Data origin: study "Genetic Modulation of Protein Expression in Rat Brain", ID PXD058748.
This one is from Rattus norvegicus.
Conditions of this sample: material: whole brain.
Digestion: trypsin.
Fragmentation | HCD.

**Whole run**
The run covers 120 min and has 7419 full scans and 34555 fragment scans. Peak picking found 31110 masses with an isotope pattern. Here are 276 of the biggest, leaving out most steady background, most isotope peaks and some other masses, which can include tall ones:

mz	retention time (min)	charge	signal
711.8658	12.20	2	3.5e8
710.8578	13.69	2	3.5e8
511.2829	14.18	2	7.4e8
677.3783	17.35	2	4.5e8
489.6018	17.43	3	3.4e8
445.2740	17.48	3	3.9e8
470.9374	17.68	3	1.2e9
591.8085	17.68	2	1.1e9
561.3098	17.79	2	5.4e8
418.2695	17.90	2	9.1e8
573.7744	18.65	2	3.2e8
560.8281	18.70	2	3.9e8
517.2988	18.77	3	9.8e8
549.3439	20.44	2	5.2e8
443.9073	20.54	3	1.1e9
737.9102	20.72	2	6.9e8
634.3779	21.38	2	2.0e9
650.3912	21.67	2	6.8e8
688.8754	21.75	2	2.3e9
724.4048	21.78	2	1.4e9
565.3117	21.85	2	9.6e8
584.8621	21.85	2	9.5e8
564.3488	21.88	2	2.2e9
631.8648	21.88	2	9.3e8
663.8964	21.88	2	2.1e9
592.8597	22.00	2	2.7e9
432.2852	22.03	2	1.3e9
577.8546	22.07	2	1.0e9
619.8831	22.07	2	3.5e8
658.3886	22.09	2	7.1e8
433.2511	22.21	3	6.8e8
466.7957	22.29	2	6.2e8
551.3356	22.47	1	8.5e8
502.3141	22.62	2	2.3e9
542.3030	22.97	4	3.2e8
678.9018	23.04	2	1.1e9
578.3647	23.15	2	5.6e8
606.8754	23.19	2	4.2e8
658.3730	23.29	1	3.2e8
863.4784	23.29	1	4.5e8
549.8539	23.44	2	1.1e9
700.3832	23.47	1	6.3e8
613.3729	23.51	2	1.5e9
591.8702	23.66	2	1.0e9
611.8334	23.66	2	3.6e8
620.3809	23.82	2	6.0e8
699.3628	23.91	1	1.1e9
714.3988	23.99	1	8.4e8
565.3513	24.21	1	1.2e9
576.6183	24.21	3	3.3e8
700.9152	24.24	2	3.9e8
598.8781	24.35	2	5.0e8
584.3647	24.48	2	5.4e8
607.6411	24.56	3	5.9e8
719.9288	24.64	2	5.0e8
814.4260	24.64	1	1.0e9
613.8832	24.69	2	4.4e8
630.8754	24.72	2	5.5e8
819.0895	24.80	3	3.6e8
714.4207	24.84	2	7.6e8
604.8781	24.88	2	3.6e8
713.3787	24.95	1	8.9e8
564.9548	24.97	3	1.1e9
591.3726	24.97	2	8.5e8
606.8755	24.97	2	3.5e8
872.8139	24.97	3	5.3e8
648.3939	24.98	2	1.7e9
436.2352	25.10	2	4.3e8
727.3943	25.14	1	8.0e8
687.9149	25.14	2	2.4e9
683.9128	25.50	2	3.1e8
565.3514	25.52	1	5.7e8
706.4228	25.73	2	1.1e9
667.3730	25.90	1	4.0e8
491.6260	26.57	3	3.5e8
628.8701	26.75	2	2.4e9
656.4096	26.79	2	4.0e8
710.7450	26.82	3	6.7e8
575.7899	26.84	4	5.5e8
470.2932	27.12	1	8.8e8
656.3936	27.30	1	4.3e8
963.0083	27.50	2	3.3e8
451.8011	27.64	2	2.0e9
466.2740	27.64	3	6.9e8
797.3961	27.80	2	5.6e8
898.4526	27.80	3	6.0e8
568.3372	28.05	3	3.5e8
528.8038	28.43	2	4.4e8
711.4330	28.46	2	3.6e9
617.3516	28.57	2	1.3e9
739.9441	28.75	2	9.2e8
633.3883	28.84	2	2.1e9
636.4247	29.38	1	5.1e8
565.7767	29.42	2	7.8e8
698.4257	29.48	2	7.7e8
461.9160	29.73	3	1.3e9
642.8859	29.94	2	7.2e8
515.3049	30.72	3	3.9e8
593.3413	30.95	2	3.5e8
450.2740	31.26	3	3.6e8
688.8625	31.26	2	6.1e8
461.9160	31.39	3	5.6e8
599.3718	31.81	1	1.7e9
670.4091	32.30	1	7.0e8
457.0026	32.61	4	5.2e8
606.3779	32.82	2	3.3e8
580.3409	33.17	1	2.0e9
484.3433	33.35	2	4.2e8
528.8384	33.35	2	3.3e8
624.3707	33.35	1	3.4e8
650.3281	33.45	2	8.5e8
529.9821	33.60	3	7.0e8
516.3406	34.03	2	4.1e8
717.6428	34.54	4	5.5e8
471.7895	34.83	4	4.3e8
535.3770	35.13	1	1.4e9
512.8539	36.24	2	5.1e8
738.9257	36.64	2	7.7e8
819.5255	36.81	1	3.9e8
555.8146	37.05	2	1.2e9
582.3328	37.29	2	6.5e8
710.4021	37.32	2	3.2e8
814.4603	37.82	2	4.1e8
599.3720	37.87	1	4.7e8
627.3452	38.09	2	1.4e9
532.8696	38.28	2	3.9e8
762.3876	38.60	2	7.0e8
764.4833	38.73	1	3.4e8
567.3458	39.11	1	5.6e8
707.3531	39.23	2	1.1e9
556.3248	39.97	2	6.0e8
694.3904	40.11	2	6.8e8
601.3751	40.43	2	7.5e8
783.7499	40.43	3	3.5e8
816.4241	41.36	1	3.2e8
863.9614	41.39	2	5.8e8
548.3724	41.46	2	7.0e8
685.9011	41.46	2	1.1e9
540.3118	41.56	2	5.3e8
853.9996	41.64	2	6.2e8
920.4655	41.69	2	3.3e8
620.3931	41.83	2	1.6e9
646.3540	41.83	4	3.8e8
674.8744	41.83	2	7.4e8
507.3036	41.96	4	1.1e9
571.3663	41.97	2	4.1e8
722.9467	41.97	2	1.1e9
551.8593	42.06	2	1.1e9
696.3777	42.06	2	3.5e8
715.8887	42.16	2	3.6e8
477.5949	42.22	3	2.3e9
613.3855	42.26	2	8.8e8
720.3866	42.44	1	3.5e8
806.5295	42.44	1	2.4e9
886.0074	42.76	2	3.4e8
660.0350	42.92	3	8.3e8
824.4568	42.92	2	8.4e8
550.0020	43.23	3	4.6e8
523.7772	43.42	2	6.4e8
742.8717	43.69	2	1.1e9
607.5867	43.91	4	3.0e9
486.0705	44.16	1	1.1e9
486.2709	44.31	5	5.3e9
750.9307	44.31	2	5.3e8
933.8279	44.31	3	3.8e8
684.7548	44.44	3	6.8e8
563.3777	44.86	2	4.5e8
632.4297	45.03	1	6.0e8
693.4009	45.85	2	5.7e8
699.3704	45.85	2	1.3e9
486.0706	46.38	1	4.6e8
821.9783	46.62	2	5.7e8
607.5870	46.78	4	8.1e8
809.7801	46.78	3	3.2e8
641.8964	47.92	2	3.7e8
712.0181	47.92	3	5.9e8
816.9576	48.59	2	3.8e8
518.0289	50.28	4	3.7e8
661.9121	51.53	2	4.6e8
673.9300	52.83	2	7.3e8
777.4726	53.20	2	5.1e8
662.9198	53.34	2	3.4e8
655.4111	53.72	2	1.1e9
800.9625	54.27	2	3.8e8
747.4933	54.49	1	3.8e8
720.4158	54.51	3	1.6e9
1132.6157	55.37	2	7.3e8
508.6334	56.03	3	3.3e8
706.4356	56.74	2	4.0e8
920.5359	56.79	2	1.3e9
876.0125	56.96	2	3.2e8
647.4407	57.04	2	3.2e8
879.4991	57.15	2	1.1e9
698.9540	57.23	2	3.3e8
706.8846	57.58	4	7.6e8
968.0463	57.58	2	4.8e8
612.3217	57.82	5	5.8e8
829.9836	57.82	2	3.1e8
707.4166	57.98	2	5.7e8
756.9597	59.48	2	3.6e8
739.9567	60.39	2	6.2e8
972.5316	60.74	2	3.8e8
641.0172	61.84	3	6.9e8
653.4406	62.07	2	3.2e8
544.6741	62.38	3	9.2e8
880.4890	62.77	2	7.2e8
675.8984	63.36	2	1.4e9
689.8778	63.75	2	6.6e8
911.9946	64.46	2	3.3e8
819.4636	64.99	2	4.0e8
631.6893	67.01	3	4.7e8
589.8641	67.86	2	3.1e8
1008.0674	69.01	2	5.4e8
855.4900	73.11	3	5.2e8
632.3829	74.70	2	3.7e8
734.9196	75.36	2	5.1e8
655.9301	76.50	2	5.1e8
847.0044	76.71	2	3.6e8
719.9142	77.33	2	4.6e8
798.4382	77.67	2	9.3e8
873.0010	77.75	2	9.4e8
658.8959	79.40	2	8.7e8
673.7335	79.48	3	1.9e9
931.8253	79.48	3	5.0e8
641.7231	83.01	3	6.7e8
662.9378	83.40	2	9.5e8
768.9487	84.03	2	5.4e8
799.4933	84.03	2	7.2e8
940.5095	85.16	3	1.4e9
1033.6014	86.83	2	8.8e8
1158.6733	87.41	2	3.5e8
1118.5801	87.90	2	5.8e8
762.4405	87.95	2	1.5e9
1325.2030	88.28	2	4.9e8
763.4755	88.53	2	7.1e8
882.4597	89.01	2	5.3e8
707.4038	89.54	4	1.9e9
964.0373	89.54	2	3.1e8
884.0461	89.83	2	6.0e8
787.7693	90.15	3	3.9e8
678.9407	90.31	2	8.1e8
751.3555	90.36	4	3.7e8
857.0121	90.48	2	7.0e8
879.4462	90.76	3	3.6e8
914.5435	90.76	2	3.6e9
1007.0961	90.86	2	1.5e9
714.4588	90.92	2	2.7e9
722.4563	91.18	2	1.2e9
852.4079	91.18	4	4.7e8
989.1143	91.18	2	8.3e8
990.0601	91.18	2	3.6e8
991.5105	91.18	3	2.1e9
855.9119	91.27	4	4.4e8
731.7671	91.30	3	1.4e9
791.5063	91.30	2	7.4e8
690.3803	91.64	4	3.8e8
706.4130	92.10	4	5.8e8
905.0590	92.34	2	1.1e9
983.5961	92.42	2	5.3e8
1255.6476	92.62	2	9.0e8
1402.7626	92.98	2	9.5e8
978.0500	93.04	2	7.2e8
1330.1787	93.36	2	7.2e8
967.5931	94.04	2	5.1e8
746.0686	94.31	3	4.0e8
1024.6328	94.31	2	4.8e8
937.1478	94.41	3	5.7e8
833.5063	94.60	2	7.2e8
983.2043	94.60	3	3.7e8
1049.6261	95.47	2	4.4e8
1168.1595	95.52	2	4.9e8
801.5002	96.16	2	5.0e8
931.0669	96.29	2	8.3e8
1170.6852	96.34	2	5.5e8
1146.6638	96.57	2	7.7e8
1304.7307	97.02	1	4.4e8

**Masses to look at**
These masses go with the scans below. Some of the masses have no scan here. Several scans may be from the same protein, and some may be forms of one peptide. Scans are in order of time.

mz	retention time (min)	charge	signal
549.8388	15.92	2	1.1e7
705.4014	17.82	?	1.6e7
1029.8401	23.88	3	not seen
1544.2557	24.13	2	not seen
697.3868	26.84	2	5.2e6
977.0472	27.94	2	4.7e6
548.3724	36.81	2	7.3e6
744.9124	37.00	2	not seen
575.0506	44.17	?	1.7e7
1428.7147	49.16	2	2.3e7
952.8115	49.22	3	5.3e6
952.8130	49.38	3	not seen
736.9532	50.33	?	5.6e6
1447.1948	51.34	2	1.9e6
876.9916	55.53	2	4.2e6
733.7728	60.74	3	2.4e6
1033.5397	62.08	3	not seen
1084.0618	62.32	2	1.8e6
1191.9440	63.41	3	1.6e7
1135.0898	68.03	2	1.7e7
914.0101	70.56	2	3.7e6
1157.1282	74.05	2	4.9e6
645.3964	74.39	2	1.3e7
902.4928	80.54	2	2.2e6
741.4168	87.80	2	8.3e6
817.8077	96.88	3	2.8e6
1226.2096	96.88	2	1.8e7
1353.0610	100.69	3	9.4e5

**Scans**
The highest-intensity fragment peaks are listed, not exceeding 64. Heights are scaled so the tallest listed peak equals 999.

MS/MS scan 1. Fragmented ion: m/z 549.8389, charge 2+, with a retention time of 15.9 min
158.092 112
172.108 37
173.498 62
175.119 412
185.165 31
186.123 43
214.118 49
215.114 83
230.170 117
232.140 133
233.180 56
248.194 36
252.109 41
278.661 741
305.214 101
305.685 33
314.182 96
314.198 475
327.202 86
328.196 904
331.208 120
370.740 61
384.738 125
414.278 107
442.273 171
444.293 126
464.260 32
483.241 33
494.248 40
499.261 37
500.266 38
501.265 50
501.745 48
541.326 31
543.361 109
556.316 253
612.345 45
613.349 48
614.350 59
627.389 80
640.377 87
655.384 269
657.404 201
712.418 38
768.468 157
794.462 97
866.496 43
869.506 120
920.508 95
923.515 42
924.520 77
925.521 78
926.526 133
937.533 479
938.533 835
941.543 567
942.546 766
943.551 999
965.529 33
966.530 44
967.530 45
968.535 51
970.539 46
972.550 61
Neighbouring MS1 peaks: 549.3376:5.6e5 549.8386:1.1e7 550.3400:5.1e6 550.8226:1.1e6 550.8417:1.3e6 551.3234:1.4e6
Matched peaks:
* 175.119 = y1+
* 232.140 = y2+
* 331.208 = y3+
* 444.293 = y4+
* 543.361 = y5+
* 657.404 = y6+
* 442.273 = b1+
* 556.316 = b2+
* 655.384 = b3+
* 768.468 = b4+
* 384.738 = b4++
* 158.092 = y1-NH3+
* 215.114 = y2-NH3+
* 314.182 = y3-NH3+
* 640.377 = y6-NH3+
* 414.278 = a1+
* 627.389 = a3+
* 541.326 = prec-NH3++
* 327.202 = internal NVI
* 305.214 = cleaved tag
Proposed sequence: (+304.21)-HNVIVGR
Assignment confidence: 99%
Source protein: Structural maintenance of chromosomes protein 3 (Smc3, P97690)

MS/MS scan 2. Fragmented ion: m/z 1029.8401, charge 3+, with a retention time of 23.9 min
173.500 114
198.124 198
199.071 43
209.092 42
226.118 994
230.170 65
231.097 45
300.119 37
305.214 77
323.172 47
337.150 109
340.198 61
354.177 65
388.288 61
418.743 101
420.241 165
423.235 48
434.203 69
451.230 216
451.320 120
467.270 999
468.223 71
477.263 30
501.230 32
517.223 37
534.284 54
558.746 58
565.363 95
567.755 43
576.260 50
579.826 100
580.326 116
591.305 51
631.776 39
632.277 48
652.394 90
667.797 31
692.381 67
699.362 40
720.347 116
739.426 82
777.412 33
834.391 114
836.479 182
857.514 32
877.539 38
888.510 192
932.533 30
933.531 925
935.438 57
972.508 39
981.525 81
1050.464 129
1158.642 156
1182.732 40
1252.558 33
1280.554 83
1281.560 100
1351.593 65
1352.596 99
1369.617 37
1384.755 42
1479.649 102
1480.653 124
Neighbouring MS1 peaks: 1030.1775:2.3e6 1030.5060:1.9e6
Matched peaks:
* 451.320 = y1+
* 565.363 = y2+
* 652.394 = y3+
* 739.426 = y4+
* 836.479 = y5+
* 418.743 = y5++
* 933.531 = y6+
* 467.270 = y6++
* 1158.642 = y8+
* 579.826 = y8++
* 692.381 = y10++
* 420.241 = b1+
* 477.263 = b2+
* 534.284 = b3+
* 591.305 = b4+
* 720.347 = b5+
* 834.391 = b6+
* 935.438 = b7+
* 1050.464 = b8+
* 1280.554 = b10+
* 1351.593 = b11+
* 1479.649 = b12+
* 1252.558 = a10+
* 198.124 = internal QP-CO
* 226.118 = internal QP
* 231.097 = internal TE
* 323.172 = internal PQP
* 354.177 = internal QPQ
* 451.230 = internal QPQP
* 305.214 = cleaved tag
* 580.326 = y8++ isotope
* 1281.560 = b10+ isotope
* 1352.596 = b11+ isotope
* 1480.653 = b12+ isotope
Proposed sequence: (+304.21)-DGGGENTDTEAQPQPQPQPPSSNK(+304.21)
Assignment confidence: 99%
Source protein: Serine/threonine-protein phosphatase 2A 56 kDa regulatory subunit (Ppp2r5d, A0A8I6A6K6)

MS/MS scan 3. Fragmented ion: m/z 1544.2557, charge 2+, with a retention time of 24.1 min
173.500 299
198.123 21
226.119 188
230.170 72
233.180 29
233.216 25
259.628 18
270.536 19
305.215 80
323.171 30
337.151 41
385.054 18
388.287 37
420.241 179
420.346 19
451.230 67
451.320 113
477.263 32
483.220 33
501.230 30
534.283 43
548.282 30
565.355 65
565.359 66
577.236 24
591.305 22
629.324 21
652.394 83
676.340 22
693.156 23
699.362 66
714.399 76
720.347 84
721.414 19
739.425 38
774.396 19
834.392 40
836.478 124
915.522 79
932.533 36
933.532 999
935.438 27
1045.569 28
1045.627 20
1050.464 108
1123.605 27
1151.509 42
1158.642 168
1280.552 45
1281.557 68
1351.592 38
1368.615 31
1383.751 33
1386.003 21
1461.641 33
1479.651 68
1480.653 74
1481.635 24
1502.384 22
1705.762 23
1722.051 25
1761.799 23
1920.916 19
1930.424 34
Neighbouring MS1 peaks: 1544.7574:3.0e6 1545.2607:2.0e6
Same neutral mass as scan 2, at another charge and at about the same time. Recurring here: that scan's b12+, y1+, y2+, y3+, y4+, y5+, y6+ and y8+.
Matched peaks:
* 451.320 = y1+
* 565.359 = y2+
* 652.394 = y3+
* 739.425 = y4+
* 836.478 = y5+
* 933.532 = y6+
* 1158.642 = y8+
* 1383.751 = y10+
* 420.241 = b1+
* 477.263 = b2+
* 534.283 = b3+
* 591.305 = b4+
* 720.347 = b5+
* 834.392 = b6+
* 935.438 = b7+
* 1050.464 = b8+
* 1151.509 = b9+
* 1280.552 = b10+
* 1351.592 = b11+
* 1479.651 = b12+
* 721.414 = y4-H2O+
* 915.522 = y6-H2O+
* 1461.641 = b12-H2O+
* 198.123 = internal QP-CO
* 226.119 = internal QP
* 323.171 = internal PQP
* 451.230 = internal QPQP
* 483.220 = internal PPSSN
* 548.282 = internal PQPQP
* 676.340 = internal PQPQPQ
* 305.215 = cleaved tag
* 1281.557 = b10+ isotope
* 1480.653 = b12+ isotope
Proposed sequence: (+304.21)-DGGGENTDTEAQPQPQPQPPSSNK(+304.21)
Assignment confidence: 99%
Source protein: Serine/threonine-protein phosphatase 2A 56 kDa regulatory subunit (Ppp2r5d, A0A8I6A6K6)

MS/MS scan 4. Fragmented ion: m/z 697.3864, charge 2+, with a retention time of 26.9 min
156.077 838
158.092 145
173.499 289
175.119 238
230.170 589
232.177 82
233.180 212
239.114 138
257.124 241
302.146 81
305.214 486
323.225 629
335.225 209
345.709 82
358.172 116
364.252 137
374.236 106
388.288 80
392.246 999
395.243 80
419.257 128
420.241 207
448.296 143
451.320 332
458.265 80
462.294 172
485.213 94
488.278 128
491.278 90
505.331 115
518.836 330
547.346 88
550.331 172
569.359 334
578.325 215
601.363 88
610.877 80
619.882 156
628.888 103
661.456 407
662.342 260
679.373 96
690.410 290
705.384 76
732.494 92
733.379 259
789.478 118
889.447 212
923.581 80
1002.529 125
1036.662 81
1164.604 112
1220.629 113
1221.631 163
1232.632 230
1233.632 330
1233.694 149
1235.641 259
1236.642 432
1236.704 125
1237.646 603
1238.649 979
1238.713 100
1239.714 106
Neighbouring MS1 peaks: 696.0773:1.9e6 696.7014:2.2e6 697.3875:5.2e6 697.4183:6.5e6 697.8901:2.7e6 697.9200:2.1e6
Matched peaks:
* 175.119 = y1+
* 889.447 = y11+
* 1002.529 = y12+
* 392.246 = b1+
* 505.331 = b2+
* 690.410 = b5+
* 789.478 = b6+
* 158.092 = y1-NH3+
* 302.146 = y3-NH3+
* 601.363 = b4-H2O+
* 364.252 = a1+
* 305.214 = cleaved tag
Proposed sequence: (+304.21)-SLGGAVGSAASGR
Assignment confidence: 90%
Source protein: RING-type E3 ubiquitin transferase (Znrf2, A0ABK0LSC4)

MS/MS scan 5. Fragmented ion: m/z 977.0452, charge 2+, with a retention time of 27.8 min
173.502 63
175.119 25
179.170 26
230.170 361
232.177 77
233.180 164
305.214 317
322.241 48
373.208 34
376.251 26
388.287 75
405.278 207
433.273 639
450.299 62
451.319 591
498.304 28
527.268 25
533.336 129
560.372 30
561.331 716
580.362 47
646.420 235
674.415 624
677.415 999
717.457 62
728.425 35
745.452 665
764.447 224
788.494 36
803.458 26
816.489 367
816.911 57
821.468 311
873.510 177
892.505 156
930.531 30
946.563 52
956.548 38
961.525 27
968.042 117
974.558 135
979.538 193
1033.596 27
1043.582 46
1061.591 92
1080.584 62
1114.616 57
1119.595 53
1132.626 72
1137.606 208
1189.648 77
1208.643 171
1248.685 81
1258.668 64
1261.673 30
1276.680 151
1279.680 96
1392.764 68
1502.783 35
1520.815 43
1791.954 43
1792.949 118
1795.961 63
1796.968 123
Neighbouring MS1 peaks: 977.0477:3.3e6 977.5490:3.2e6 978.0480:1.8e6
Matched peaks:
* 451.319 = y1+
* 580.362 = y2+
* 677.415 = y3+
* 764.447 = y4+
* 821.468 = y5+
* 892.505 = y6+
* 979.538 = y7+
* 1080.584 = y8+
* 1137.606 = y9+
* 1208.643 = y10+
* 1279.680 = y11+
* 1392.764 = y12+
* 1520.815 = y13+
* 433.273 = b1+
* 561.331 = b2+
* 674.415 = b3+
* 745.452 = b4+
* 816.489 = b5+
* 873.510 = b6+
* 974.558 = b7+
* 1061.591 = b8+
* 1132.626 = b9+
* 1189.648 = b10+
* 1276.680 = b11+
* 1502.783 = b13+
* 803.458 = y5-H2O+
* 961.525 = y7-H2O+
* 1119.595 = y9-H2O+
* 1261.673 = y11-H2O+
* 728.425 = b4-NH3+
* 956.548 = b7-H2O+
* 1043.582 = b8-H2O+
* 1114.616 = b9-H2O+
* 1258.668 = b11-H2O+
* 405.278 = a1+
* 533.336 = a2+
* 646.420 = a3+
* 717.457 = a4+
* 788.494 = a5+
* 946.563 = a7+
* 1033.596 = a8+
* 1248.685 = a11+
* 968.042 = prec-H2O++
* 305.214 = cleaved tag
Proposed sequence: (+304.21)-QQLAAGTSAGSPEK(+304.21)
Assignment confidence: 99%
Source protein: Treacher Collins Franceschetti syndrome 1, homolog (Predicted), isoform CRA_a (Tcof1_predicted, A6IXE0)

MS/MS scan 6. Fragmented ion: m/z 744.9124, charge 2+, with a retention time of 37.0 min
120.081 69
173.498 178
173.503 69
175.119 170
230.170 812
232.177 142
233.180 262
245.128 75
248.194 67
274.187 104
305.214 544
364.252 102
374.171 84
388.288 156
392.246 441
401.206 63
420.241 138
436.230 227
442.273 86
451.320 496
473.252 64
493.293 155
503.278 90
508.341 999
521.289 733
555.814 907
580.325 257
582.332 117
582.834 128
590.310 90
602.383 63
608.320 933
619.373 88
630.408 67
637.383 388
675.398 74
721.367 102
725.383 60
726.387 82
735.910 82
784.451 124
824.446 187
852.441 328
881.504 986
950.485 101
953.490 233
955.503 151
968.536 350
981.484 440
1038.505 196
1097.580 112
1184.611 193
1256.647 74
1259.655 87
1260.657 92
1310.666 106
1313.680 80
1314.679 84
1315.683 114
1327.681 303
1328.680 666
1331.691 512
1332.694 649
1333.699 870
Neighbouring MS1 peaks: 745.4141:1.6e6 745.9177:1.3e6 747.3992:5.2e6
Matched peaks:
* 451.320 = y1+
* 508.341 = y2+
* 637.383 = y3+
* 784.451 = y4+
* 881.504 = y5+
* 968.536 = y6+
* 1097.580 = y7+
* 392.246 = b1+
* 521.289 = b2+
* 608.320 = b3+
* 852.441 = b5+
* 981.484 = b6+
* 1038.505 = b7+
* 619.373 = y3-H2O+
* 503.278 = b2-H2O+
* 590.310 = b3-H2O+
* 364.252 = a1+
* 493.293 = a2+
* 580.325 = a3+
* 824.446 = a5+
* 953.490 = a6+
* 735.910 = prec-H2O++
* 245.128 = internal PF
* 374.171 = internal PFE
* 120.081 = immonium F
* 305.214 = cleaved tag
Proposed sequence: (+304.21)-SESPFEGK(+304.21)
Assignment confidence: 99%
Source protein: Microtubule-associated protein 1B (Map1b, P15205)

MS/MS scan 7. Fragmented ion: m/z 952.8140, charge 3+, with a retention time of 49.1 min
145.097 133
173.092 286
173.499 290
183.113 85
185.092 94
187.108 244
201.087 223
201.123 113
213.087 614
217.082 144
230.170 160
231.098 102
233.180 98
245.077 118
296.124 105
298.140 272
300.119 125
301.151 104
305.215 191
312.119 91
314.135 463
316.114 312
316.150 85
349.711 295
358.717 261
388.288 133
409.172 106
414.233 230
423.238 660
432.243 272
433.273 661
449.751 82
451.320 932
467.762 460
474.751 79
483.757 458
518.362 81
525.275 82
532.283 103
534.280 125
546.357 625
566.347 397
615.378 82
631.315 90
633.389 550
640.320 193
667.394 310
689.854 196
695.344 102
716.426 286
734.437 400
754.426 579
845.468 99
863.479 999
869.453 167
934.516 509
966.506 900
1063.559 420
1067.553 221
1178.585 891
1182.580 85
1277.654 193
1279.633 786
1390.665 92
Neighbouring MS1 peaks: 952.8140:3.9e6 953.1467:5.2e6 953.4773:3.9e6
Matched peaks:
* 451.320 = y1+
* 566.347 = y2+
* 667.394 = y3+
* 754.426 = y4+
* 869.453 = y5+
* 966.506 = y6+
* 483.757 = y6++
* 1067.553 = y7+
* 534.280 = y7++
* 1182.580 = y8+
* 1279.633 = y9+
* 640.320 = y9++
* 433.273 = b1+
* 546.357 = b2+
* 633.389 = b3+
* 734.437 = b4+
* 863.479 = b5+
* 934.516 = b6+
* 1063.559 = b7+
* 1178.585 = b8+
* 1277.654 = b9+
* 474.751 = y6-H2O++
* 525.275 = y7-H2O++
* 631.315 = y9-H2O++
* 1390.665 = y10-NH3+
* 695.344 = y10-H2O++
* 615.378 = b3-H2O+
* 716.426 = b4-H2O+
* 845.468 = b5-H2O+
* 518.362 = a2+
* 145.097 = internal TA-CO
* 173.092 = internal TA
* 183.113 = internal LS-H2O
* 185.092 = internal PD-CO
* 201.087 = internal EA
* 201.123 = internal LS
* 213.087 = internal PD
* 217.082 = internal DT
* 231.098 = internal TE
* 245.077 = internal ED
* 296.124 = internal PDT-H2O
* 298.140 = internal DVT-H2O
* 300.119 = internal PDS
* 301.151 = internal TAQ
* 314.135 = internal PDT
* 316.114 = internal AED
* 316.150 = internal DVT
* 305.215 = cleaved tag
Proposed sequence: (+304.21)-QLSTEAEDVTAQPDTPDSTDK(+304.21)
Assignment confidence: 99%
Source protein: Neurabin-1 (Ppp1r9a, O35867)

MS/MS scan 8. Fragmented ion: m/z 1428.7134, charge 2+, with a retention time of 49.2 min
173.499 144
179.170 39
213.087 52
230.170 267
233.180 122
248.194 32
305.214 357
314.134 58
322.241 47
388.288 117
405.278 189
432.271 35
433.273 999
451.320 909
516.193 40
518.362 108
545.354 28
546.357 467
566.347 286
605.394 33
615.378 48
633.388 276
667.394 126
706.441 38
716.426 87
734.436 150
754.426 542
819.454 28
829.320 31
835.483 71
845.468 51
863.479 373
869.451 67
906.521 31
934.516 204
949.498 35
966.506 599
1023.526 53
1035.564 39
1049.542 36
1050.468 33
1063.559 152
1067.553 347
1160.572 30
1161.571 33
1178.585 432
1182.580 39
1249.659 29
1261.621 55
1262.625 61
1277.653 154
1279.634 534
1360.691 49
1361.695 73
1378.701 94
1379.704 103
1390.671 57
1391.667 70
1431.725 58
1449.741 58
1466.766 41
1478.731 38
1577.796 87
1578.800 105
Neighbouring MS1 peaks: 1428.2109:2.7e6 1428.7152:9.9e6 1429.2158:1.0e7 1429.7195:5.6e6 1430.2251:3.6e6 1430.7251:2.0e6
The same neutral mass as scan 7, at another charge and at about the same time. Recurring here: scan 7's y2+, y3+, y4+, y5+, y6+, y7+, y8+ and y9+.
Matched peaks:
* 451.320 = y1+
* 566.347 = y2+
* 667.394 = y3+
* 754.426 = y4+
* 869.451 = y5+
* 966.506 = y6+
* 1067.553 = y7+
* 1182.580 = y8+
* 1279.634 = y9+
* 1478.731 = y11+
* 433.273 = b1+
* 546.357 = b2+
* 633.388 = b3+
* 734.436 = b4+
* 863.479 = b5+
* 934.516 = b6+
* 1063.559 = b7+
* 1178.585 = b8+
* 1277.653 = b9+
* 1378.701 = b10+
* 1449.741 = b11+
* 1577.796 = b12+
* 1049.542 = y7-H2O+
* 1261.621 = y9-H2O+
* 1390.671 = y10-NH3+
* 615.378 = b3-H2O+
* 716.426 = b4-H2O+
* 845.468 = b5-H2O+
* 1160.572 = b8-H2O+
* 1360.691 = b10-H2O+
* 1431.725 = b11-H2O+
* 405.278 = a1+
* 518.362 = a2+
* 605.394 = a3+
* 706.441 = a4+
* 835.483 = a5+
* 906.521 = a6+
* 1035.564 = a7+
* 1249.659 = a9+
* 213.087 = internal PD
* 314.134 = internal PDT
* 516.193 = internal PDSTD
* 305.214 = cleaved tag
* 1161.571 = b8-H2O+ isotope
* 1262.625 = y9-H2O+ isotope
* 1361.695 = b10-H2O+ isotope
* 1379.704 = b10+ isotope
* 1391.667 = y10-NH3+ isotope
* 1578.800 = b12+ isotope
Proposed sequence: (+304.21)-QLSTEAEDVTAQPDTPDSTDK(+304.21)
Assignment confidence: 99%
Source protein: Neurabin-1 (Ppp1r9a, O35867)

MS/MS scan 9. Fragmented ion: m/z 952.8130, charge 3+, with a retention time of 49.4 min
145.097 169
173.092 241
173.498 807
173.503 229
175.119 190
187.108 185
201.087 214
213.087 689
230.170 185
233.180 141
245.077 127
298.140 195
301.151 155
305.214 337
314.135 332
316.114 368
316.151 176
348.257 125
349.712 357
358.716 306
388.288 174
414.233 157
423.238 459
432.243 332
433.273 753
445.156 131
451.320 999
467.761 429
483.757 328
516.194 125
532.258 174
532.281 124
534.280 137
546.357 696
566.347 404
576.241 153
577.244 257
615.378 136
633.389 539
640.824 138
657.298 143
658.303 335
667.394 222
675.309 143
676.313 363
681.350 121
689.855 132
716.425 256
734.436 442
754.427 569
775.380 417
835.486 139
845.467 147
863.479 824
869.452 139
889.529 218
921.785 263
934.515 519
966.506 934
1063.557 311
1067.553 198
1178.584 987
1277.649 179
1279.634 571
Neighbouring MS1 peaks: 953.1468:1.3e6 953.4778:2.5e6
The same precursor as scan 7 and at about the same time. Shared peaks include scan 7's y3+, y4+, y5+, y6+, y6++, y7+, y7++ and y9+.
Matched peaks:
* 451.320 = y1+
* 566.347 = y2+
* 667.394 = y3+
* 754.427 = y4+
* 869.452 = y5+
* 966.506 = y6+
* 483.757 = y6++
* 1067.553 = y7+
* 534.280 = y7++
* 1279.634 = y9+
* 433.273 = b1+
* 546.357 = b2+
* 633.389 = b3+
* 734.436 = b4+
* 863.479 = b5+
* 934.515 = b6+
* 1063.557 = b7+
* 1178.584 = b8+
* 1277.649 = b9+
* 615.378 = b3-H2O+
* 716.425 = b4-H2O+
* 845.467 = b5-H2O+
* 835.486 = a5+
* 145.097 = internal TA-CO
* 173.092 = internal TA
* 201.087 = internal EA
* 213.087 = internal PD
* 245.077 = internal ED
* 298.140 = internal DVT-H2O
* 301.151 = internal TAQ
* 314.135 = internal PDT
* 316.114 = internal AED
* 316.151 = internal DVT
* 445.156 = internal EAED
* 516.194 = internal PDSTD
* 305.214 = cleaved tag
Proposed sequence: (+304.21)-QLSTEAEDVTAQPDTPDSTDK(+304.21)
Assignment confidence: 99%
Source protein: Neurabin-1 (Ppp1r9a, O35867)

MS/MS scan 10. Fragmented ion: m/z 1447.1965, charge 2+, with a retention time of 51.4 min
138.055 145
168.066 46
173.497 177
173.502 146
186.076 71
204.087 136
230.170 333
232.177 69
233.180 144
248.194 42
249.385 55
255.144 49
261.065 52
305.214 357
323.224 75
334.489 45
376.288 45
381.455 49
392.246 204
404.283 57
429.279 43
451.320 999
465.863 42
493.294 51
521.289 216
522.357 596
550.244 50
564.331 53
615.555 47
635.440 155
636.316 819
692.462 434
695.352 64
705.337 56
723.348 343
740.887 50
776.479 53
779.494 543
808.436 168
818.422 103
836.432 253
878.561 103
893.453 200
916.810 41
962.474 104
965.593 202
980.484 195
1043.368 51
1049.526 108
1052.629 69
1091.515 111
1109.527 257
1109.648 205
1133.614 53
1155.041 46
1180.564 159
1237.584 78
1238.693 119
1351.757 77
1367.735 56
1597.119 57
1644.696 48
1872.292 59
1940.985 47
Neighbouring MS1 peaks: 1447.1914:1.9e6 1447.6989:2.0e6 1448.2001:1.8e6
Matched peaks:
* 451.320 = y1+
* 522.357 = y2+
* 635.440 = y3+
* 692.462 = y4+
* 779.494 = y5+
* 878.561 = y6+
* 965.593 = y7+
* 1052.629 = y8+
* 1109.648 = y9+
* 1238.693 = y10+
* 1367.735 = y11+
* 392.246 = b1+
* 521.289 = b2+
* 636.316 = b3+
* 723.348 = b4+
* 836.432 = b5+
* 893.453 = b6+
* 980.484 = b7+
* 1109.527 = b8+
* 1180.564 = b9+
* 1237.584 = b10+
* 705.337 = b4-H2O+
* 818.422 = b5-H2O+
* 962.474 = b7-H2O+
* 1091.515 = b8-H2O+
* 493.294 = a2+
* 695.352 = a4+
* 808.436 = a5+
* 305.214 = cleaved tag
Proposed sequence: (+304.21)-SEDSLGSEAGC(+57.02)EEEGSSVSGLAK(+304.21)
Assignment confidence: 99%
Source protein: Clustered mitochondria protein homolog (Cluh, A0A0U1RRV5)

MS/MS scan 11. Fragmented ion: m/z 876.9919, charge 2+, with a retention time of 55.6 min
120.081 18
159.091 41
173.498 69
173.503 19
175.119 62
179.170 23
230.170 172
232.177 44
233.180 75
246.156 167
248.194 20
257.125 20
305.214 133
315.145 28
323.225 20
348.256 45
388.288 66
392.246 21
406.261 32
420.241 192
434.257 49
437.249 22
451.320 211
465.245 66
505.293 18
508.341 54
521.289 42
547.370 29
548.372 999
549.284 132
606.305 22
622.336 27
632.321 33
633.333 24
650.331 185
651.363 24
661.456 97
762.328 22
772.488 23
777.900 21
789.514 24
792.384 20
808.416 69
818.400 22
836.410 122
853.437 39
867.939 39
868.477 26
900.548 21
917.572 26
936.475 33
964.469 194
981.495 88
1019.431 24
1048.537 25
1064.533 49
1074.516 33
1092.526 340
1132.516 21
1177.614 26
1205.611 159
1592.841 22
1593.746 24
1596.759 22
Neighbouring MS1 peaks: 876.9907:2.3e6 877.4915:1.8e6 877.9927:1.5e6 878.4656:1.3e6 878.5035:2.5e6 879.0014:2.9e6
Matched peaks:
* 451.320 = y1+
* 548.372 = y2+
* 661.456 = y3+
* 789.514 = y4+
* 917.572 = y5+
* 420.241 = b1+
* 549.284 = b2+
* 650.331 = b3+
* 836.410 = b4+
* 964.469 = b5+
* 1092.526 = b6+
* 1205.611 = b7+
* 772.488 = y4-NH3+
* 900.548 = y5-NH3+
* 632.321 = b3-H2O+
* 818.400 = b4-H2O+
* 1074.516 = b6-H2O+
* 392.246 = a1+
* 521.289 = a2+
* 622.336 = a3+
* 808.416 = a4+
* 936.475 = a5+
* 1064.533 = a6+
* 1177.614 = a7+
* 868.477 = prec-NH3++
* 257.125 = internal QQ
* 315.145 = internal WQ
* 159.091 = immonium W
* 305.214 = cleaved tag
Proposed sequence: (+304.21)-DETWQQIPK(+304.21)
Assignment confidence: 99%
Source protein: Sterile alpha motif domain containing 9 (Samd9, A0A0G2JVW6)

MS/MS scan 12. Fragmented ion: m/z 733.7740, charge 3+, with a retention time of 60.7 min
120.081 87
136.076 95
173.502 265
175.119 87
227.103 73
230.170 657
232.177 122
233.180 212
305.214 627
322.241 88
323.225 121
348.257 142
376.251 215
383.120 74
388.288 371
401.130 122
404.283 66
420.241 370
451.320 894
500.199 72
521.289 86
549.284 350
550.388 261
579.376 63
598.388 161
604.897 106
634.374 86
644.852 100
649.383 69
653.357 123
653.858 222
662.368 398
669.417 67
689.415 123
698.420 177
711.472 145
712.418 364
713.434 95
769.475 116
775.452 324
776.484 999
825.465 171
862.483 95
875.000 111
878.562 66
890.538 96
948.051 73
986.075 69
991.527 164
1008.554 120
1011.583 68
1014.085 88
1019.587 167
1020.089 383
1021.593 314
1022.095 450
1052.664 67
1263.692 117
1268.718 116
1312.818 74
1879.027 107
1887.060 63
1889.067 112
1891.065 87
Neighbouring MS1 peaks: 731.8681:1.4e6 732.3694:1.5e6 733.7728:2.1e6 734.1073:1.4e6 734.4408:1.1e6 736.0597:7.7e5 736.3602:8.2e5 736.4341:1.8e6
Matched peaks:
* 451.320 = y1+
* 550.388 = y2+
* 776.484 = y4+
* 604.897 = y5++
* 669.417 = y6++
* 769.475 = y8++
* 890.538 = y10++
* 420.241 = b1+
* 549.284 = b2+
* 662.368 = b3+
* 775.452 = b4+
* 862.483 = b5+
* 991.527 = b6+
* 712.418 = b7++
* 825.465 = b9++
* 875.000 = b10++
* 521.289 = a2+
* 634.374 = a3+
* 227.103 = internal PE
* 649.383 = internal SEK(+304.21)
* 305.214 = cleaved tag
Proposed sequence: (+304.21)-DELLSEK(+304.21)PEVK(+304.21)
Assignment confidence: 99%
Source protein: Nuclear factor 1 A-type (Nfia, P09414)

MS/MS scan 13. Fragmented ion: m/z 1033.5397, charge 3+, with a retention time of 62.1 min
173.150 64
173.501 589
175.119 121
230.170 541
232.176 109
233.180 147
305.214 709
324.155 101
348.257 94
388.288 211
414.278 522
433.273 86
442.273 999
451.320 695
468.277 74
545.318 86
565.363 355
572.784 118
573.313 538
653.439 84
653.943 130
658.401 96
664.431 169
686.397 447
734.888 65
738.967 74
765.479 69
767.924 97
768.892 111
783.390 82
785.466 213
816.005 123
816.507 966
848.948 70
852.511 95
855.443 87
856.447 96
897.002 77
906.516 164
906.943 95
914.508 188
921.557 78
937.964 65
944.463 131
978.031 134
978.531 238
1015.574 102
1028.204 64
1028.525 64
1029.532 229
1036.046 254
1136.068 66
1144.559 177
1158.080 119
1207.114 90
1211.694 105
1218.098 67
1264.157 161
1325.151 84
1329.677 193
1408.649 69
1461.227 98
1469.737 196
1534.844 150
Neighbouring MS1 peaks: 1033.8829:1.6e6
Matched peaks:
* 451.320 = y1+
* 565.363 = y2+
* 664.431 = y3+
* 765.479 = y4+
* 852.511 = y5+
* 1015.574 = y6+
* 1211.694 = y8+
* 1534.844 = y11+
* 767.924 = y11++
* 978.031 = y14++
* 1207.114 = y18++
* 442.273 = b1+
* 573.313 = b2+
* 686.397 = b3+
* 785.466 = b4+
* 914.508 = b5+
* 1029.532 = b6+
* 1144.559 = b7+
* 572.784 = b7++
* 944.463 = b13++
* 1218.098 = b18++
* 414.278 = a1+
* 545.318 = a2+
* 658.401 = a3+
* 324.155 = internal PPE
* 305.214 = cleaved tag
* 978.531 = y14++ isotope
Proposed sequence: (+304.21)-HMLVEDDYTRPPEPVYSTVNK(+304.21)
Assignment confidence: 99%
Source protein: Disks large homolog 2 (Dlg2, Q63622)

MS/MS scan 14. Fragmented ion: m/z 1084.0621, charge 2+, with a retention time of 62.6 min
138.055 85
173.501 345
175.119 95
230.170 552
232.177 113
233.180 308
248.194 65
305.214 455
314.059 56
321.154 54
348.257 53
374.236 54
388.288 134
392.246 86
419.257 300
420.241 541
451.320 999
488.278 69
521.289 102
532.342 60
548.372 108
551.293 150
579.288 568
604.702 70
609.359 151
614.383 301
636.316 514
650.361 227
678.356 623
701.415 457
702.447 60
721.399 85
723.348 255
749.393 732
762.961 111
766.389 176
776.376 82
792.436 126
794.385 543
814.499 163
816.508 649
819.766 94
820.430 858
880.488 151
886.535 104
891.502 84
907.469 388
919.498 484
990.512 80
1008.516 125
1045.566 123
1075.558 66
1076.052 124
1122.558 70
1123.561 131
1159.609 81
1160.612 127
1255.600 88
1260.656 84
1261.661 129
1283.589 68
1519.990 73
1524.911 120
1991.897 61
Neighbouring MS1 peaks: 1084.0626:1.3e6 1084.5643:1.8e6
Matched peaks:
* 451.320 = y1+
* 614.383 = y2+
* 701.415 = y3+
* 814.499 = y4+
* 1045.566 = y6+
* 1159.609 = y7+
* 1260.656 = y8+
* 420.241 = b1+
* 521.289 = b2+
* 636.316 = b3+
* 723.348 = b4+
* 794.385 = b5+
* 907.469 = b6+
* 1008.516 = b7+
* 1122.558 = b8+
* 776.376 = b5-H2O+
* 990.512 = b7-H2O+
* 392.246 = a1+
* 766.389 = a5+
* 1075.558 = prec-NH3++
* 305.214 = cleaved tag
* 1076.052 = prec-NH3++ isotope
* 1261.661 = y8+ isotope
Proposed sequence: (+304.21)-DTDSAITNC(+57.02)ALSYK(+304.21)
Assignment confidence: 99%
Source protein: Tenascin (Tnc, A0A8I6ARC1)

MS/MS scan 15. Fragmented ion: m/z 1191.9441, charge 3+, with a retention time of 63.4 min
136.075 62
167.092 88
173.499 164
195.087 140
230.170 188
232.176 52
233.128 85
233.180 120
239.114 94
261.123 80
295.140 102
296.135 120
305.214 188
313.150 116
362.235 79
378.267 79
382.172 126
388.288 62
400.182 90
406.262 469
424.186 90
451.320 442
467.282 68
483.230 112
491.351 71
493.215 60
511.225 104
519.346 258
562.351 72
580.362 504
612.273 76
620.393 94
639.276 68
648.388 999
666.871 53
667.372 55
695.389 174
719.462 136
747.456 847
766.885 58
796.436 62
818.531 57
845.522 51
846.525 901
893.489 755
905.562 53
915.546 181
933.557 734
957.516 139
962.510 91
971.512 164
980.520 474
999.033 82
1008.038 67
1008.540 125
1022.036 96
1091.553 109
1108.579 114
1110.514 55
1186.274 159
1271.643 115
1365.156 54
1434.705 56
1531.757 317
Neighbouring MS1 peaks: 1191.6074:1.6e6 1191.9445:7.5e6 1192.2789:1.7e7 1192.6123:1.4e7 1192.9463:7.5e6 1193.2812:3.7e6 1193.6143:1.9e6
Matched peaks:
* 451.320 = y1+
* 580.362 = y2+
* 695.389 = y3+
* 796.436 = y4+
* 893.489 = y5+
* 980.520 = y6+
* 1108.579 = y7+
* 1271.643 = y8+
* 1434.705 = y9+
* 1531.757 = y10+
* 406.262 = b1+
* 519.346 = b2+
* 648.388 = b3+
* 747.456 = b4+
* 846.525 = b5+
* 933.557 = b6+
* 971.512 = b17++
* 1022.036 = b18++
* 562.351 = y2-H2O+
* 962.510 = y6-H2O+
* 1091.553 = y7-NH3+
* 915.546 = b6-H2O+
* 378.267 = a1+
* 491.351 = a2+
* 620.393 = a3+
* 719.462 = a4+
* 818.531 = a5+
* 905.562 = a6+
* 1186.274 = prec-NH3+++
* 167.092 = internal GH-CO
* 195.087 = internal GH
* 233.128 = internal PY-CO
* 239.114 = internal HT
* 261.123 = internal PY
* 295.140 = internal PSQ-H2O
* 296.135 = internal GHT
* 313.150 = internal PSQ
* 400.182 = internal SPSQ
* 424.186 = internal PYY
* 639.276 = internal PYYQS
* 136.075 = immonium Y
* 305.214 = cleaved tag
Proposed sequence: (+304.21)-TLEVVSPSQSVTGSAGHTPYYQSPTDEK(+304.21)
Assignment confidence: 99%
Source protein: Microtubule-associated protein 1B (Map1b, P15205)

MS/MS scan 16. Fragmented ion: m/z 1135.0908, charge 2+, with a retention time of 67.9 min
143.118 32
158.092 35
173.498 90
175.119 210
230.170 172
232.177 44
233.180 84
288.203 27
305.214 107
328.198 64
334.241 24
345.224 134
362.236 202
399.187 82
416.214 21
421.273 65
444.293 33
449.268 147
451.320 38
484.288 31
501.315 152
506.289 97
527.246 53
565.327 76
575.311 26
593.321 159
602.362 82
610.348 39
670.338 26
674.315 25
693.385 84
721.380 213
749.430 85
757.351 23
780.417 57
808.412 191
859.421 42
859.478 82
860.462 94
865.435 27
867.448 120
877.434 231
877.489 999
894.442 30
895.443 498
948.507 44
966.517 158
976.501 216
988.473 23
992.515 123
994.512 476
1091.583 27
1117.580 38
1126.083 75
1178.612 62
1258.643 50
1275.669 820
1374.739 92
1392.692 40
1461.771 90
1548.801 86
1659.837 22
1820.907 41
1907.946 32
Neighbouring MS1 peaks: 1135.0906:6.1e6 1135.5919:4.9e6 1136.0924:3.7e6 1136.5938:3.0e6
Matched peaks:
* 175.119 = y1+
* 288.203 = y2+
* 345.224 = y3+
* 444.293 = y4+
* 501.315 = y5+
* 602.362 = y6+
* 749.430 = y7+
* 877.489 = y8+
* 992.515 = y9+
* 1275.669 = y12+
* 1374.739 = y13+
* 1461.771 = y14+
* 1548.801 = y15+
* 1820.907 = y18+
* 1907.946 = y19+
* 362.236 = b1+
* 449.268 = b2+
* 506.289 = b3+
* 593.321 = b4+
* 721.380 = b5+
* 808.412 = b6+
* 895.443 = b7+
* 994.512 = b8+
* 1392.692 = b12+
* 158.092 = y1-NH3+
* 328.198 = y3-NH3+
* 484.288 = y5-NH3+
* 859.478 = y8-H2O+
* 860.462 = y8-NH3+
* 1258.643 = y12-NH3+
* 1659.837 = y16-NH3+
* 575.311 = b4-H2O+
* 877.434 = b7-H2O+
* 976.501 = b8-H2O+
* 334.241 = a1+
* 421.273 = a2+
* 565.327 = a4+
* 693.385 = a5+
* 780.417 = a6+
* 867.448 = a7+
* 966.517 = a8+
* 1126.083 = prec-H2O++
* 399.187 = internal PSVD
* 527.246 = internal PSVDQ
* 674.315 = internal PSVDQF
* 305.214 = cleaved tag
Proposed sequence: (+304.21)-GSGSQSSVPSVDQFTGVGIR
Assignment confidence: 99%
Source protein: Structural maintenance of chromosomes protein 3 (Smc3, P97690)

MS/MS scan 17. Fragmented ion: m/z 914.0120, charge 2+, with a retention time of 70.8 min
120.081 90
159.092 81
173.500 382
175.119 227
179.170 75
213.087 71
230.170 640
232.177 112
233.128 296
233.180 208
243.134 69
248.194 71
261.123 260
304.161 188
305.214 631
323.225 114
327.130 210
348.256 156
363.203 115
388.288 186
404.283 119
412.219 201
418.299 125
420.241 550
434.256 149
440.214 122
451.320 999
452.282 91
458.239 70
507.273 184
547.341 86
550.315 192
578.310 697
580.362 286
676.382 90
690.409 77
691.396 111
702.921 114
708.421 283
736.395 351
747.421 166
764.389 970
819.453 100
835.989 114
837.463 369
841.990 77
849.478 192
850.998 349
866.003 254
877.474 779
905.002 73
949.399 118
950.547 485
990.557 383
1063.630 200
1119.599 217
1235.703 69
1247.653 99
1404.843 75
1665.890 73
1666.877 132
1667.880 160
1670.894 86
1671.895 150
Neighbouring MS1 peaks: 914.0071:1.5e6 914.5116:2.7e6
Matched peaks:
* 451.320 = y1+
* 580.362 = y2+
* 708.421 = y3+
* 837.463 = y4+
* 950.547 = y5+
* 1063.630 = y6+
* 420.241 = b1+
* 507.273 = b2+
* 578.310 = b3+
* 764.389 = b4+
* 877.474 = b5+
* 990.557 = b6+
* 1119.599 = b7+
* 1247.653 = b8+
* 690.409 = y3-H2O+
* 691.396 = y3-NH3+
* 819.453 = y4-H2O+
* 550.315 = a3+
* 736.395 = a4+
* 849.478 = a5+
* 905.002 = prec-H2O++
* 243.134 = internal LE
* 458.239 = internal SAWI
* 159.092 = immonium W
* 305.214 = cleaved tag
Proposed sequence: (+304.21)-DSAWILEQEK(+304.21)
Assignment confidence: 99%
Source protein: Mitochondrial poly(A) polymerase (Mtpap, D3ZPN5)

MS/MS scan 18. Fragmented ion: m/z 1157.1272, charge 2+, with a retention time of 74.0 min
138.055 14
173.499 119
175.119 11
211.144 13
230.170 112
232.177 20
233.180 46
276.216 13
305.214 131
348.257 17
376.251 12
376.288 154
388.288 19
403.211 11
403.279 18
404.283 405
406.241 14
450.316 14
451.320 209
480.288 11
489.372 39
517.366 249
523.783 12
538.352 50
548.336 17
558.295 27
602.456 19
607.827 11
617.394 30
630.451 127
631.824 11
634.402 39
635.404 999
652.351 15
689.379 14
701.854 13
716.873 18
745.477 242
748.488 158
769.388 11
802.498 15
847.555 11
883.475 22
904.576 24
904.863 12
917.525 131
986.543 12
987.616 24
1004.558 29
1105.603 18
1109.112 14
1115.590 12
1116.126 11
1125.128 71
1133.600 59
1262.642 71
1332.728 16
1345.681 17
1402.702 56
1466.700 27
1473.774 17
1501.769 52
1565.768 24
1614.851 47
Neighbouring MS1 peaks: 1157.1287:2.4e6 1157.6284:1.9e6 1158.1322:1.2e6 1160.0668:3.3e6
Matched peaks:
* 451.320 = y1+
* 538.352 = y2+
* 635.404 = y3+
* 748.488 = y4+
* 847.555 = y5+
* 904.576 = y6+
* 404.283 = b1+
* 517.366 = b2+
* 630.451 = b3+
* 745.477 = b4+
* 802.498 = b5+
* 917.525 = b6+
* 1004.558 = b7+
* 1133.600 = b8+
* 1262.642 = b9+
* 1466.700 = b11+
* 1565.768 = b12+
* 617.394 = y3-H2O+
* 987.616 = y7-CH4SO+
* 1332.728 = y10-CH4SO+
* 986.543 = b7-H2O+
* 1115.590 = b8-H2O+
* 1345.681 = b10-CH4SO+
* 1402.702 = b11-CH4SO+
* 1501.769 = b12-CH4SO+
* 1614.851 = b13-CH4SO+
* 376.288 = a1+
* 489.372 = a2+
* 602.456 = a3+
* 1105.603 = a8+
* 1125.128 = prec-CH4SO++
* 211.144 = internal IP
* 305.214 = cleaved tag
Proposed sequence: (+304.21)-VILDGDSEEM(+15.99)GVIPSK(+304.21)
Assignment confidence: 99%
Source protein: Disks large homolog 2 (Dlg2, Q63622)

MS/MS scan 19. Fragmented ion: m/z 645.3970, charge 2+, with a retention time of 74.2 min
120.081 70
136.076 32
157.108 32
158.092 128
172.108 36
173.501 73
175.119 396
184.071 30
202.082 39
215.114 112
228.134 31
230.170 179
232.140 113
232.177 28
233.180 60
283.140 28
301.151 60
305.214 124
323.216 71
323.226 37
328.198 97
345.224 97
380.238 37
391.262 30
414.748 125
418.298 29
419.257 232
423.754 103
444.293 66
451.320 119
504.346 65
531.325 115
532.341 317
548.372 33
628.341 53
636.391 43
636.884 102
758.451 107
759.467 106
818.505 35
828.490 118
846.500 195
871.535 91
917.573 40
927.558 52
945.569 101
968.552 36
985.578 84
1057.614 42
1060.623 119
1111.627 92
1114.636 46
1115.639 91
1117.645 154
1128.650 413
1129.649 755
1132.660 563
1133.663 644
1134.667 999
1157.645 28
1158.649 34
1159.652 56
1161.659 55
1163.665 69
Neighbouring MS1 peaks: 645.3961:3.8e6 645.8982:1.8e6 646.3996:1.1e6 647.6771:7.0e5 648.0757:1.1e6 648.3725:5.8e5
Matched peaks:
* 175.119 = y1+
* 232.140 = y2+
* 345.224 = y3+
* 444.293 = y4+
* 531.325 = y5+
* 758.451 = y7+
* 871.535 = y8+
* 419.257 = b1+
* 532.341 = b2+
* 759.467 = b4+
* 846.500 = b5+
* 945.569 = b6+
* 157.108 = y1-H2O+
* 158.092 = y1-NH3+
* 215.114 = y2-NH3+
* 328.198 = y3-NH3+
* 628.341 = y6-NH3+
* 828.490 = b5-H2O+
* 927.558 = b6-H2O+
* 391.262 = a1+
* 504.346 = a2+
* 818.505 = a5+
* 917.573 = a6+
* 636.391 = prec-H2O++
* 636.884 = prec-NH3++
* 283.140 = internal NSV-H2O
* 301.151 = internal NSV
* 305.214 = cleaved tag
Proposed sequence: (+304.21)-NLLNSVIGR
Assignment confidence: 99%
Source protein: ATP-dependent RNA helicase DHX30 (Dhx30, Q5BJS0)

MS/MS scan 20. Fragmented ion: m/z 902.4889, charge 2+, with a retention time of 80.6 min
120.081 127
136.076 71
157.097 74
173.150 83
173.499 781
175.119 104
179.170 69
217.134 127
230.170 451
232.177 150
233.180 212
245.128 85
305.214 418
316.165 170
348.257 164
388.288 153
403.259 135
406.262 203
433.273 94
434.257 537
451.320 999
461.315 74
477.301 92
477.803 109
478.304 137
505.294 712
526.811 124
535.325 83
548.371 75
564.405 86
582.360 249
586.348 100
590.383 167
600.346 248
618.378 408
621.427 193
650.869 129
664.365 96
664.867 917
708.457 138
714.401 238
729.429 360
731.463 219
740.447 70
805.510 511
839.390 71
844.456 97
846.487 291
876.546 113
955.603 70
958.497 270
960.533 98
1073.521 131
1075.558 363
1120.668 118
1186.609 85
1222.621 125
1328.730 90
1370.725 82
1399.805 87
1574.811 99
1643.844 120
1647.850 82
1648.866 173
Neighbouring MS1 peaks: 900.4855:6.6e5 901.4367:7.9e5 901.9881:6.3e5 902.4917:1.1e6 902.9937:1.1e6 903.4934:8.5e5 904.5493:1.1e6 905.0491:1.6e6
Matched peaks:
* 451.320 = y1+
* 582.360 = y2+
* 729.429 = y3+
* 844.456 = y4+
* 958.497 = y5+
* 1073.521 = y6+
* 1186.609 = y7+
* 1370.725 = y9+
* 434.257 = b1+
* 505.294 = b2+
* 618.378 = b3+
* 731.463 = b4+
* 846.487 = b5+
* 960.533 = b6+
* 1075.558 = b7+
* 1222.621 = b8+
* 406.262 = a1+
* 477.301 = a2+
* 590.383 = a3+
* 120.081 = immonium F
* 305.214 = cleaved tag
Proposed sequence: (+304.21)-EAILDNDFMK(+304.21)
Assignment confidence: 99%
Source protein: cGMP-dependent protein kinase (Prkg1, A0A8I6A9E8)

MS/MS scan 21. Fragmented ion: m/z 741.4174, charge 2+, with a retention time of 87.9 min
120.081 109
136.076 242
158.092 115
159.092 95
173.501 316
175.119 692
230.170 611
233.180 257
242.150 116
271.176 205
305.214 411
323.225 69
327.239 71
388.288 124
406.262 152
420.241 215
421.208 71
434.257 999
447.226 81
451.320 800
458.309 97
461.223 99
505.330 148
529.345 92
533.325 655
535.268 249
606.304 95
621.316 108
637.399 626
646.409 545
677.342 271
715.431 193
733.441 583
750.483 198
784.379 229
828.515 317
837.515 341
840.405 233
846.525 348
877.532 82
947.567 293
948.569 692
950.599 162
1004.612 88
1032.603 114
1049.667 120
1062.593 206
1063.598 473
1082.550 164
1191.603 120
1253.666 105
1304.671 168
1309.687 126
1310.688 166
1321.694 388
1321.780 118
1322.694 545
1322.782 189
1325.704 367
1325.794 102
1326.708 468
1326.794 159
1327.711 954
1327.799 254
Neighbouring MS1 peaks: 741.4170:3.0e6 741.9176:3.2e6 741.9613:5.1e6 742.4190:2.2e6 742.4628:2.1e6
Matched peaks:
* 175.119 = y1+
* 458.309 = y4+
* 529.345 = y5+
* 947.567 = y9+
* 1062.593 = y10+
* 420.241 = b1+
* 535.268 = b2+
* 606.304 = b3+
* 677.342 = b4+
* 840.405 = b5+
* 158.092 = y1-NH3+
* 271.176 = y2-NH3+
* 136.076 = immonium Y
* 305.214 = cleaved tag
Proposed sequence: (+304.21)-DDAAYLAGLIR
Assignment confidence: 99%
Source protein: Galactose-3-O-sulfotransferase 3 (Gal3st3, F7F952)

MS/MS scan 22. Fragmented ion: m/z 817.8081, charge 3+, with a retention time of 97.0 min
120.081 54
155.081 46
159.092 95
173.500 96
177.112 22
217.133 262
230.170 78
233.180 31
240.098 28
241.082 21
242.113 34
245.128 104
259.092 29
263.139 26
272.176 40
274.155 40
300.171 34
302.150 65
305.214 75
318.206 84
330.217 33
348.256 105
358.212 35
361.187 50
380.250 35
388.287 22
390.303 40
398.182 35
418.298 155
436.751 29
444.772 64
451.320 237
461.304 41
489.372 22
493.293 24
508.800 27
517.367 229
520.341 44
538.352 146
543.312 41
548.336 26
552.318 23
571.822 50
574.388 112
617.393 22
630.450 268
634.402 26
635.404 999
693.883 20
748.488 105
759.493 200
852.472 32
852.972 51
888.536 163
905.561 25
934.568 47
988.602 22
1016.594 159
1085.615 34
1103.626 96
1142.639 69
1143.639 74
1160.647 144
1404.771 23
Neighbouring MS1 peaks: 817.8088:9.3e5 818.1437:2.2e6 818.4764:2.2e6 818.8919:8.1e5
Matched peaks:
* 451.320 = y1+
* 538.352 = y2+
* 635.404 = y3+
* 318.206 = y3++
* 748.488 = y4+
* 934.568 = y5+
* 418.298 = b1+
* 517.367 = b2+
* 630.450 = b3+
* 759.493 = b4+
* 888.536 = b5+
* 1016.594 = b6+
* 1103.626 = b7+
* 1160.647 = b8+
* 1404.771 = b10+
* 520.341 = y2-H2O+
* 617.393 = y3-H2O+
* 1085.615 = b7-H2O+
* 1142.639 = b8-H2O+
* 390.303 = a1+
* 489.372 = a2+
* 988.602 = a6+
* 155.081 = internal GP
* 217.133 = internal PF-CO
* 241.082 = internal EE-H2O
* 242.113 = internal SGP
* 245.128 = internal PF
* 259.092 = internal EE
* 272.176 = internal IW-CO
* 300.171 = internal IW
* 302.150 = internal GPF
* 358.212 = internal PFI
* 120.081 = immonium F
* 159.092 = immonium W
* 305.214 = cleaved tag
* 1143.639 = b8-H2O+ isotope
Proposed sequence: (+304.21)-LVIEEQSGPFIWIPSK(+304.21)
Assignment confidence: 99%
Source protein: Disks large homolog 2 (Dlg2, Q63622)

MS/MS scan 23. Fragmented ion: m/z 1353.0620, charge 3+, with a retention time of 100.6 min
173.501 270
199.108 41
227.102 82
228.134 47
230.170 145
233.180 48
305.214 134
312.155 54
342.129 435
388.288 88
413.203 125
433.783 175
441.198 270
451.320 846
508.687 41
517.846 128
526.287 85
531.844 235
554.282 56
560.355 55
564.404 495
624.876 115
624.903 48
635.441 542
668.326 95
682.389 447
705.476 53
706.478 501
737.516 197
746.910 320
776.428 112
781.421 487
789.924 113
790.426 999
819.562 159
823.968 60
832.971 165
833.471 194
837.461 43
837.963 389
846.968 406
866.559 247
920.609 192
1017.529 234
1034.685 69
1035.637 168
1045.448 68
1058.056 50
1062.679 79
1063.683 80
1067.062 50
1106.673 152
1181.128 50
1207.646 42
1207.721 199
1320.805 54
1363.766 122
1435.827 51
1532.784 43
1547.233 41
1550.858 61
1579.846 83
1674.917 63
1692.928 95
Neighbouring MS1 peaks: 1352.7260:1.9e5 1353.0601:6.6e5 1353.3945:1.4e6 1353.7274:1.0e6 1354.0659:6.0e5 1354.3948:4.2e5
Matched peaks:
* 451.320 = y1+
* 564.404 = y2+
* 635.441 = y3+
* 706.478 = y4+
* 819.562 = y5+
* 920.609 = y6+
* 1035.637 = y7+
* 1106.673 = y8+
* 1207.721 = y9+
* 1320.805 = y10+
* 1435.827 = y11+
* 1550.858 = y12+
* 737.516 = b1+
* 866.559 = b2+
* 433.783 = b2++
* 1062.679 = b4+
* 531.844 = b4++
* 560.355 = b5++
* 624.876 = b6++
* 1363.766 = b7+
* 682.389 = b7++
* 746.910 = b8++
* 1579.846 = b9+
* 790.426 = b9++
* 1692.928 = b10+
* 846.968 = b10++
* 1017.529 = b13++
* 1067.062 = b14++
* 781.421 = b9-H2O++
* 1674.917 = b10-H2O+
* 837.963 = b10-H2O++
* 1058.056 = b14-H2O++
* 1034.685 = a4+
* 199.108 = internal EP-CO
* 227.102 = internal EP
* 228.134 = internal LN
* 342.129 = internal PED
* 441.198 = internal PEDV
* 554.282 = internal PEDVL
* 668.326 = internal PEDVLN
* 305.214 = cleaved tag
* 1063.683 = b4+ isotope
Proposed sequence: (+304.21)-K(+304.21)EPVGEDESIPEDVLNFDDLTADTLAALK(+304.21)
Assignment confidence: 99%
Source protein: Serine--tRNA ligase, cytoplasmic (Sars1, Q6P799)

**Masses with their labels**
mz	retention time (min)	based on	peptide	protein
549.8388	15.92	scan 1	(+304.21)-HNVIVGR	Smc3
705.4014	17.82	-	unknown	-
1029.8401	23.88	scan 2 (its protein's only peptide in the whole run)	(+304.21)-DGGGENTDTEAQPQPQPQPPSSNK(+304.21)	Ppp2r5d (rests on one peptide)
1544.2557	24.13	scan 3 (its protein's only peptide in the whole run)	(+304.21)-DGGGENTDTEAQPQPQPQPPSSNK(+304.21)	Ppp2r5d (rests on one peptide)
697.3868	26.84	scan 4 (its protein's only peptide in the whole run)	(+304.21)-SLGGAVGSAASGR	Znrf2 (rests on one peptide)
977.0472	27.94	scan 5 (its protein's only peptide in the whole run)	(+304.21)-QQLAAGTSAGSPEK(+304.21)	Treacher Collins Franceschetti syndrome 1, homolog (Predicted), isoform CRA_a (A6IXE0) (rests on one peptide)
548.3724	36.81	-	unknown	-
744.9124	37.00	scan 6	(+304.21)-SESPFEGK(+304.21)	Map1b
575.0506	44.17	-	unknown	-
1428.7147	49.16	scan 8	(+304.21)-QLSTEAEDVTAQPDTPDSTDK(+304.21)	Ppp1r9a
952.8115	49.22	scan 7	(+304.21)-QLSTEAEDVTAQPDTPDSTDK(+304.21)	Ppp1r9a
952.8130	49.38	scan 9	(+304.21)-QLSTEAEDVTAQPDTPDSTDK(+304.21)	Ppp1r9a
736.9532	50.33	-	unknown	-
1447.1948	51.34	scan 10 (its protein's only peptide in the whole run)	(+304.21)-SEDSLGSEAGC(+57.02)EEEGSSVSGLAK(+304.21)	Cluh (rests on one peptide)
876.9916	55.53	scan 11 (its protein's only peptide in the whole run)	(+304.21)-DETWQQIPK(+304.21)	Samd9 (rests on one peptide)
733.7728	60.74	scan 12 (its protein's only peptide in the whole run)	(+304.21)-DELLSEK(+304.21)PEVK(+304.21)	Nfia (rests on one peptide)
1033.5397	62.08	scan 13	(+304.21)-HMLVEDDYTRPPEPVYSTVNK(+304.21)	Dlg2
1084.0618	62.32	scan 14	(+304.21)-DTDSAITNC(+57.02)ALSYK(+304.21)	Tnc
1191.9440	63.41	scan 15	(+304.21)-TLEVVSPSQSVTGSAGHTPYYQSPTDEK(+304.21)	Map1b
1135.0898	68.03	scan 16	(+304.21)-GSGSQSSVPSVDQFTGVGIR	Smc3
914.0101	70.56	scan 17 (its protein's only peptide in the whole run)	(+304.21)-DSAWILEQEK(+304.21)	Mtpap (rests on one peptide)
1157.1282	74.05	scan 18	(+304.21)-VILDGDSEEM(+15.99)GVIPSK(+304.21)	Dlg2
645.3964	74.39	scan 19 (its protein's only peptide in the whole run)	(+304.21)-NLLNSVIGR	Dhx30 (rests on one peptide)
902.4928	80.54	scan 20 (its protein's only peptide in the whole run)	(+304.21)-EAILDNDFMK(+304.21)	Prkg1 (rests on one peptide)
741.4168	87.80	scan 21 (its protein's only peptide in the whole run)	(+304.21)-DDAAYLAGLIR	Gal3st3 (rests on one peptide)
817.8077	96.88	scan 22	(+304.21)-LVIEEQSGPFIWIPSK(+304.21)	Dlg2
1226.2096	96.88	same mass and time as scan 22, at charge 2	(+304.21)-LVIEEQSGPFIWIPSK(+304.21)	Dlg2
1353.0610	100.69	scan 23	(+304.21)-K(+304.21)EPVGEDESIPEDVLNFDDLTADTLAALK(+304.21)	Sars1

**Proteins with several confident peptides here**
- Scans 1 and 16: 2 peptides of Structural maintenance of chromosomes protein 3 (Smc3, P97690). These scans cover residues 27-33 and 1080-1099 of its 1191 residues.
- Scans 6 and 15: 2 peptides of Microtubule-associated protein 1B (Map1b, P15205). These scans cover residues 1310-1337 and 1418-1425 of its 2461 residues.
- Scans 13, 18 and 22: 3 peptides of Disks large homolog 2 (Dlg2, Q63622). These scans cover residues 333-353, 584-599 and 834-849 of its 852 residues.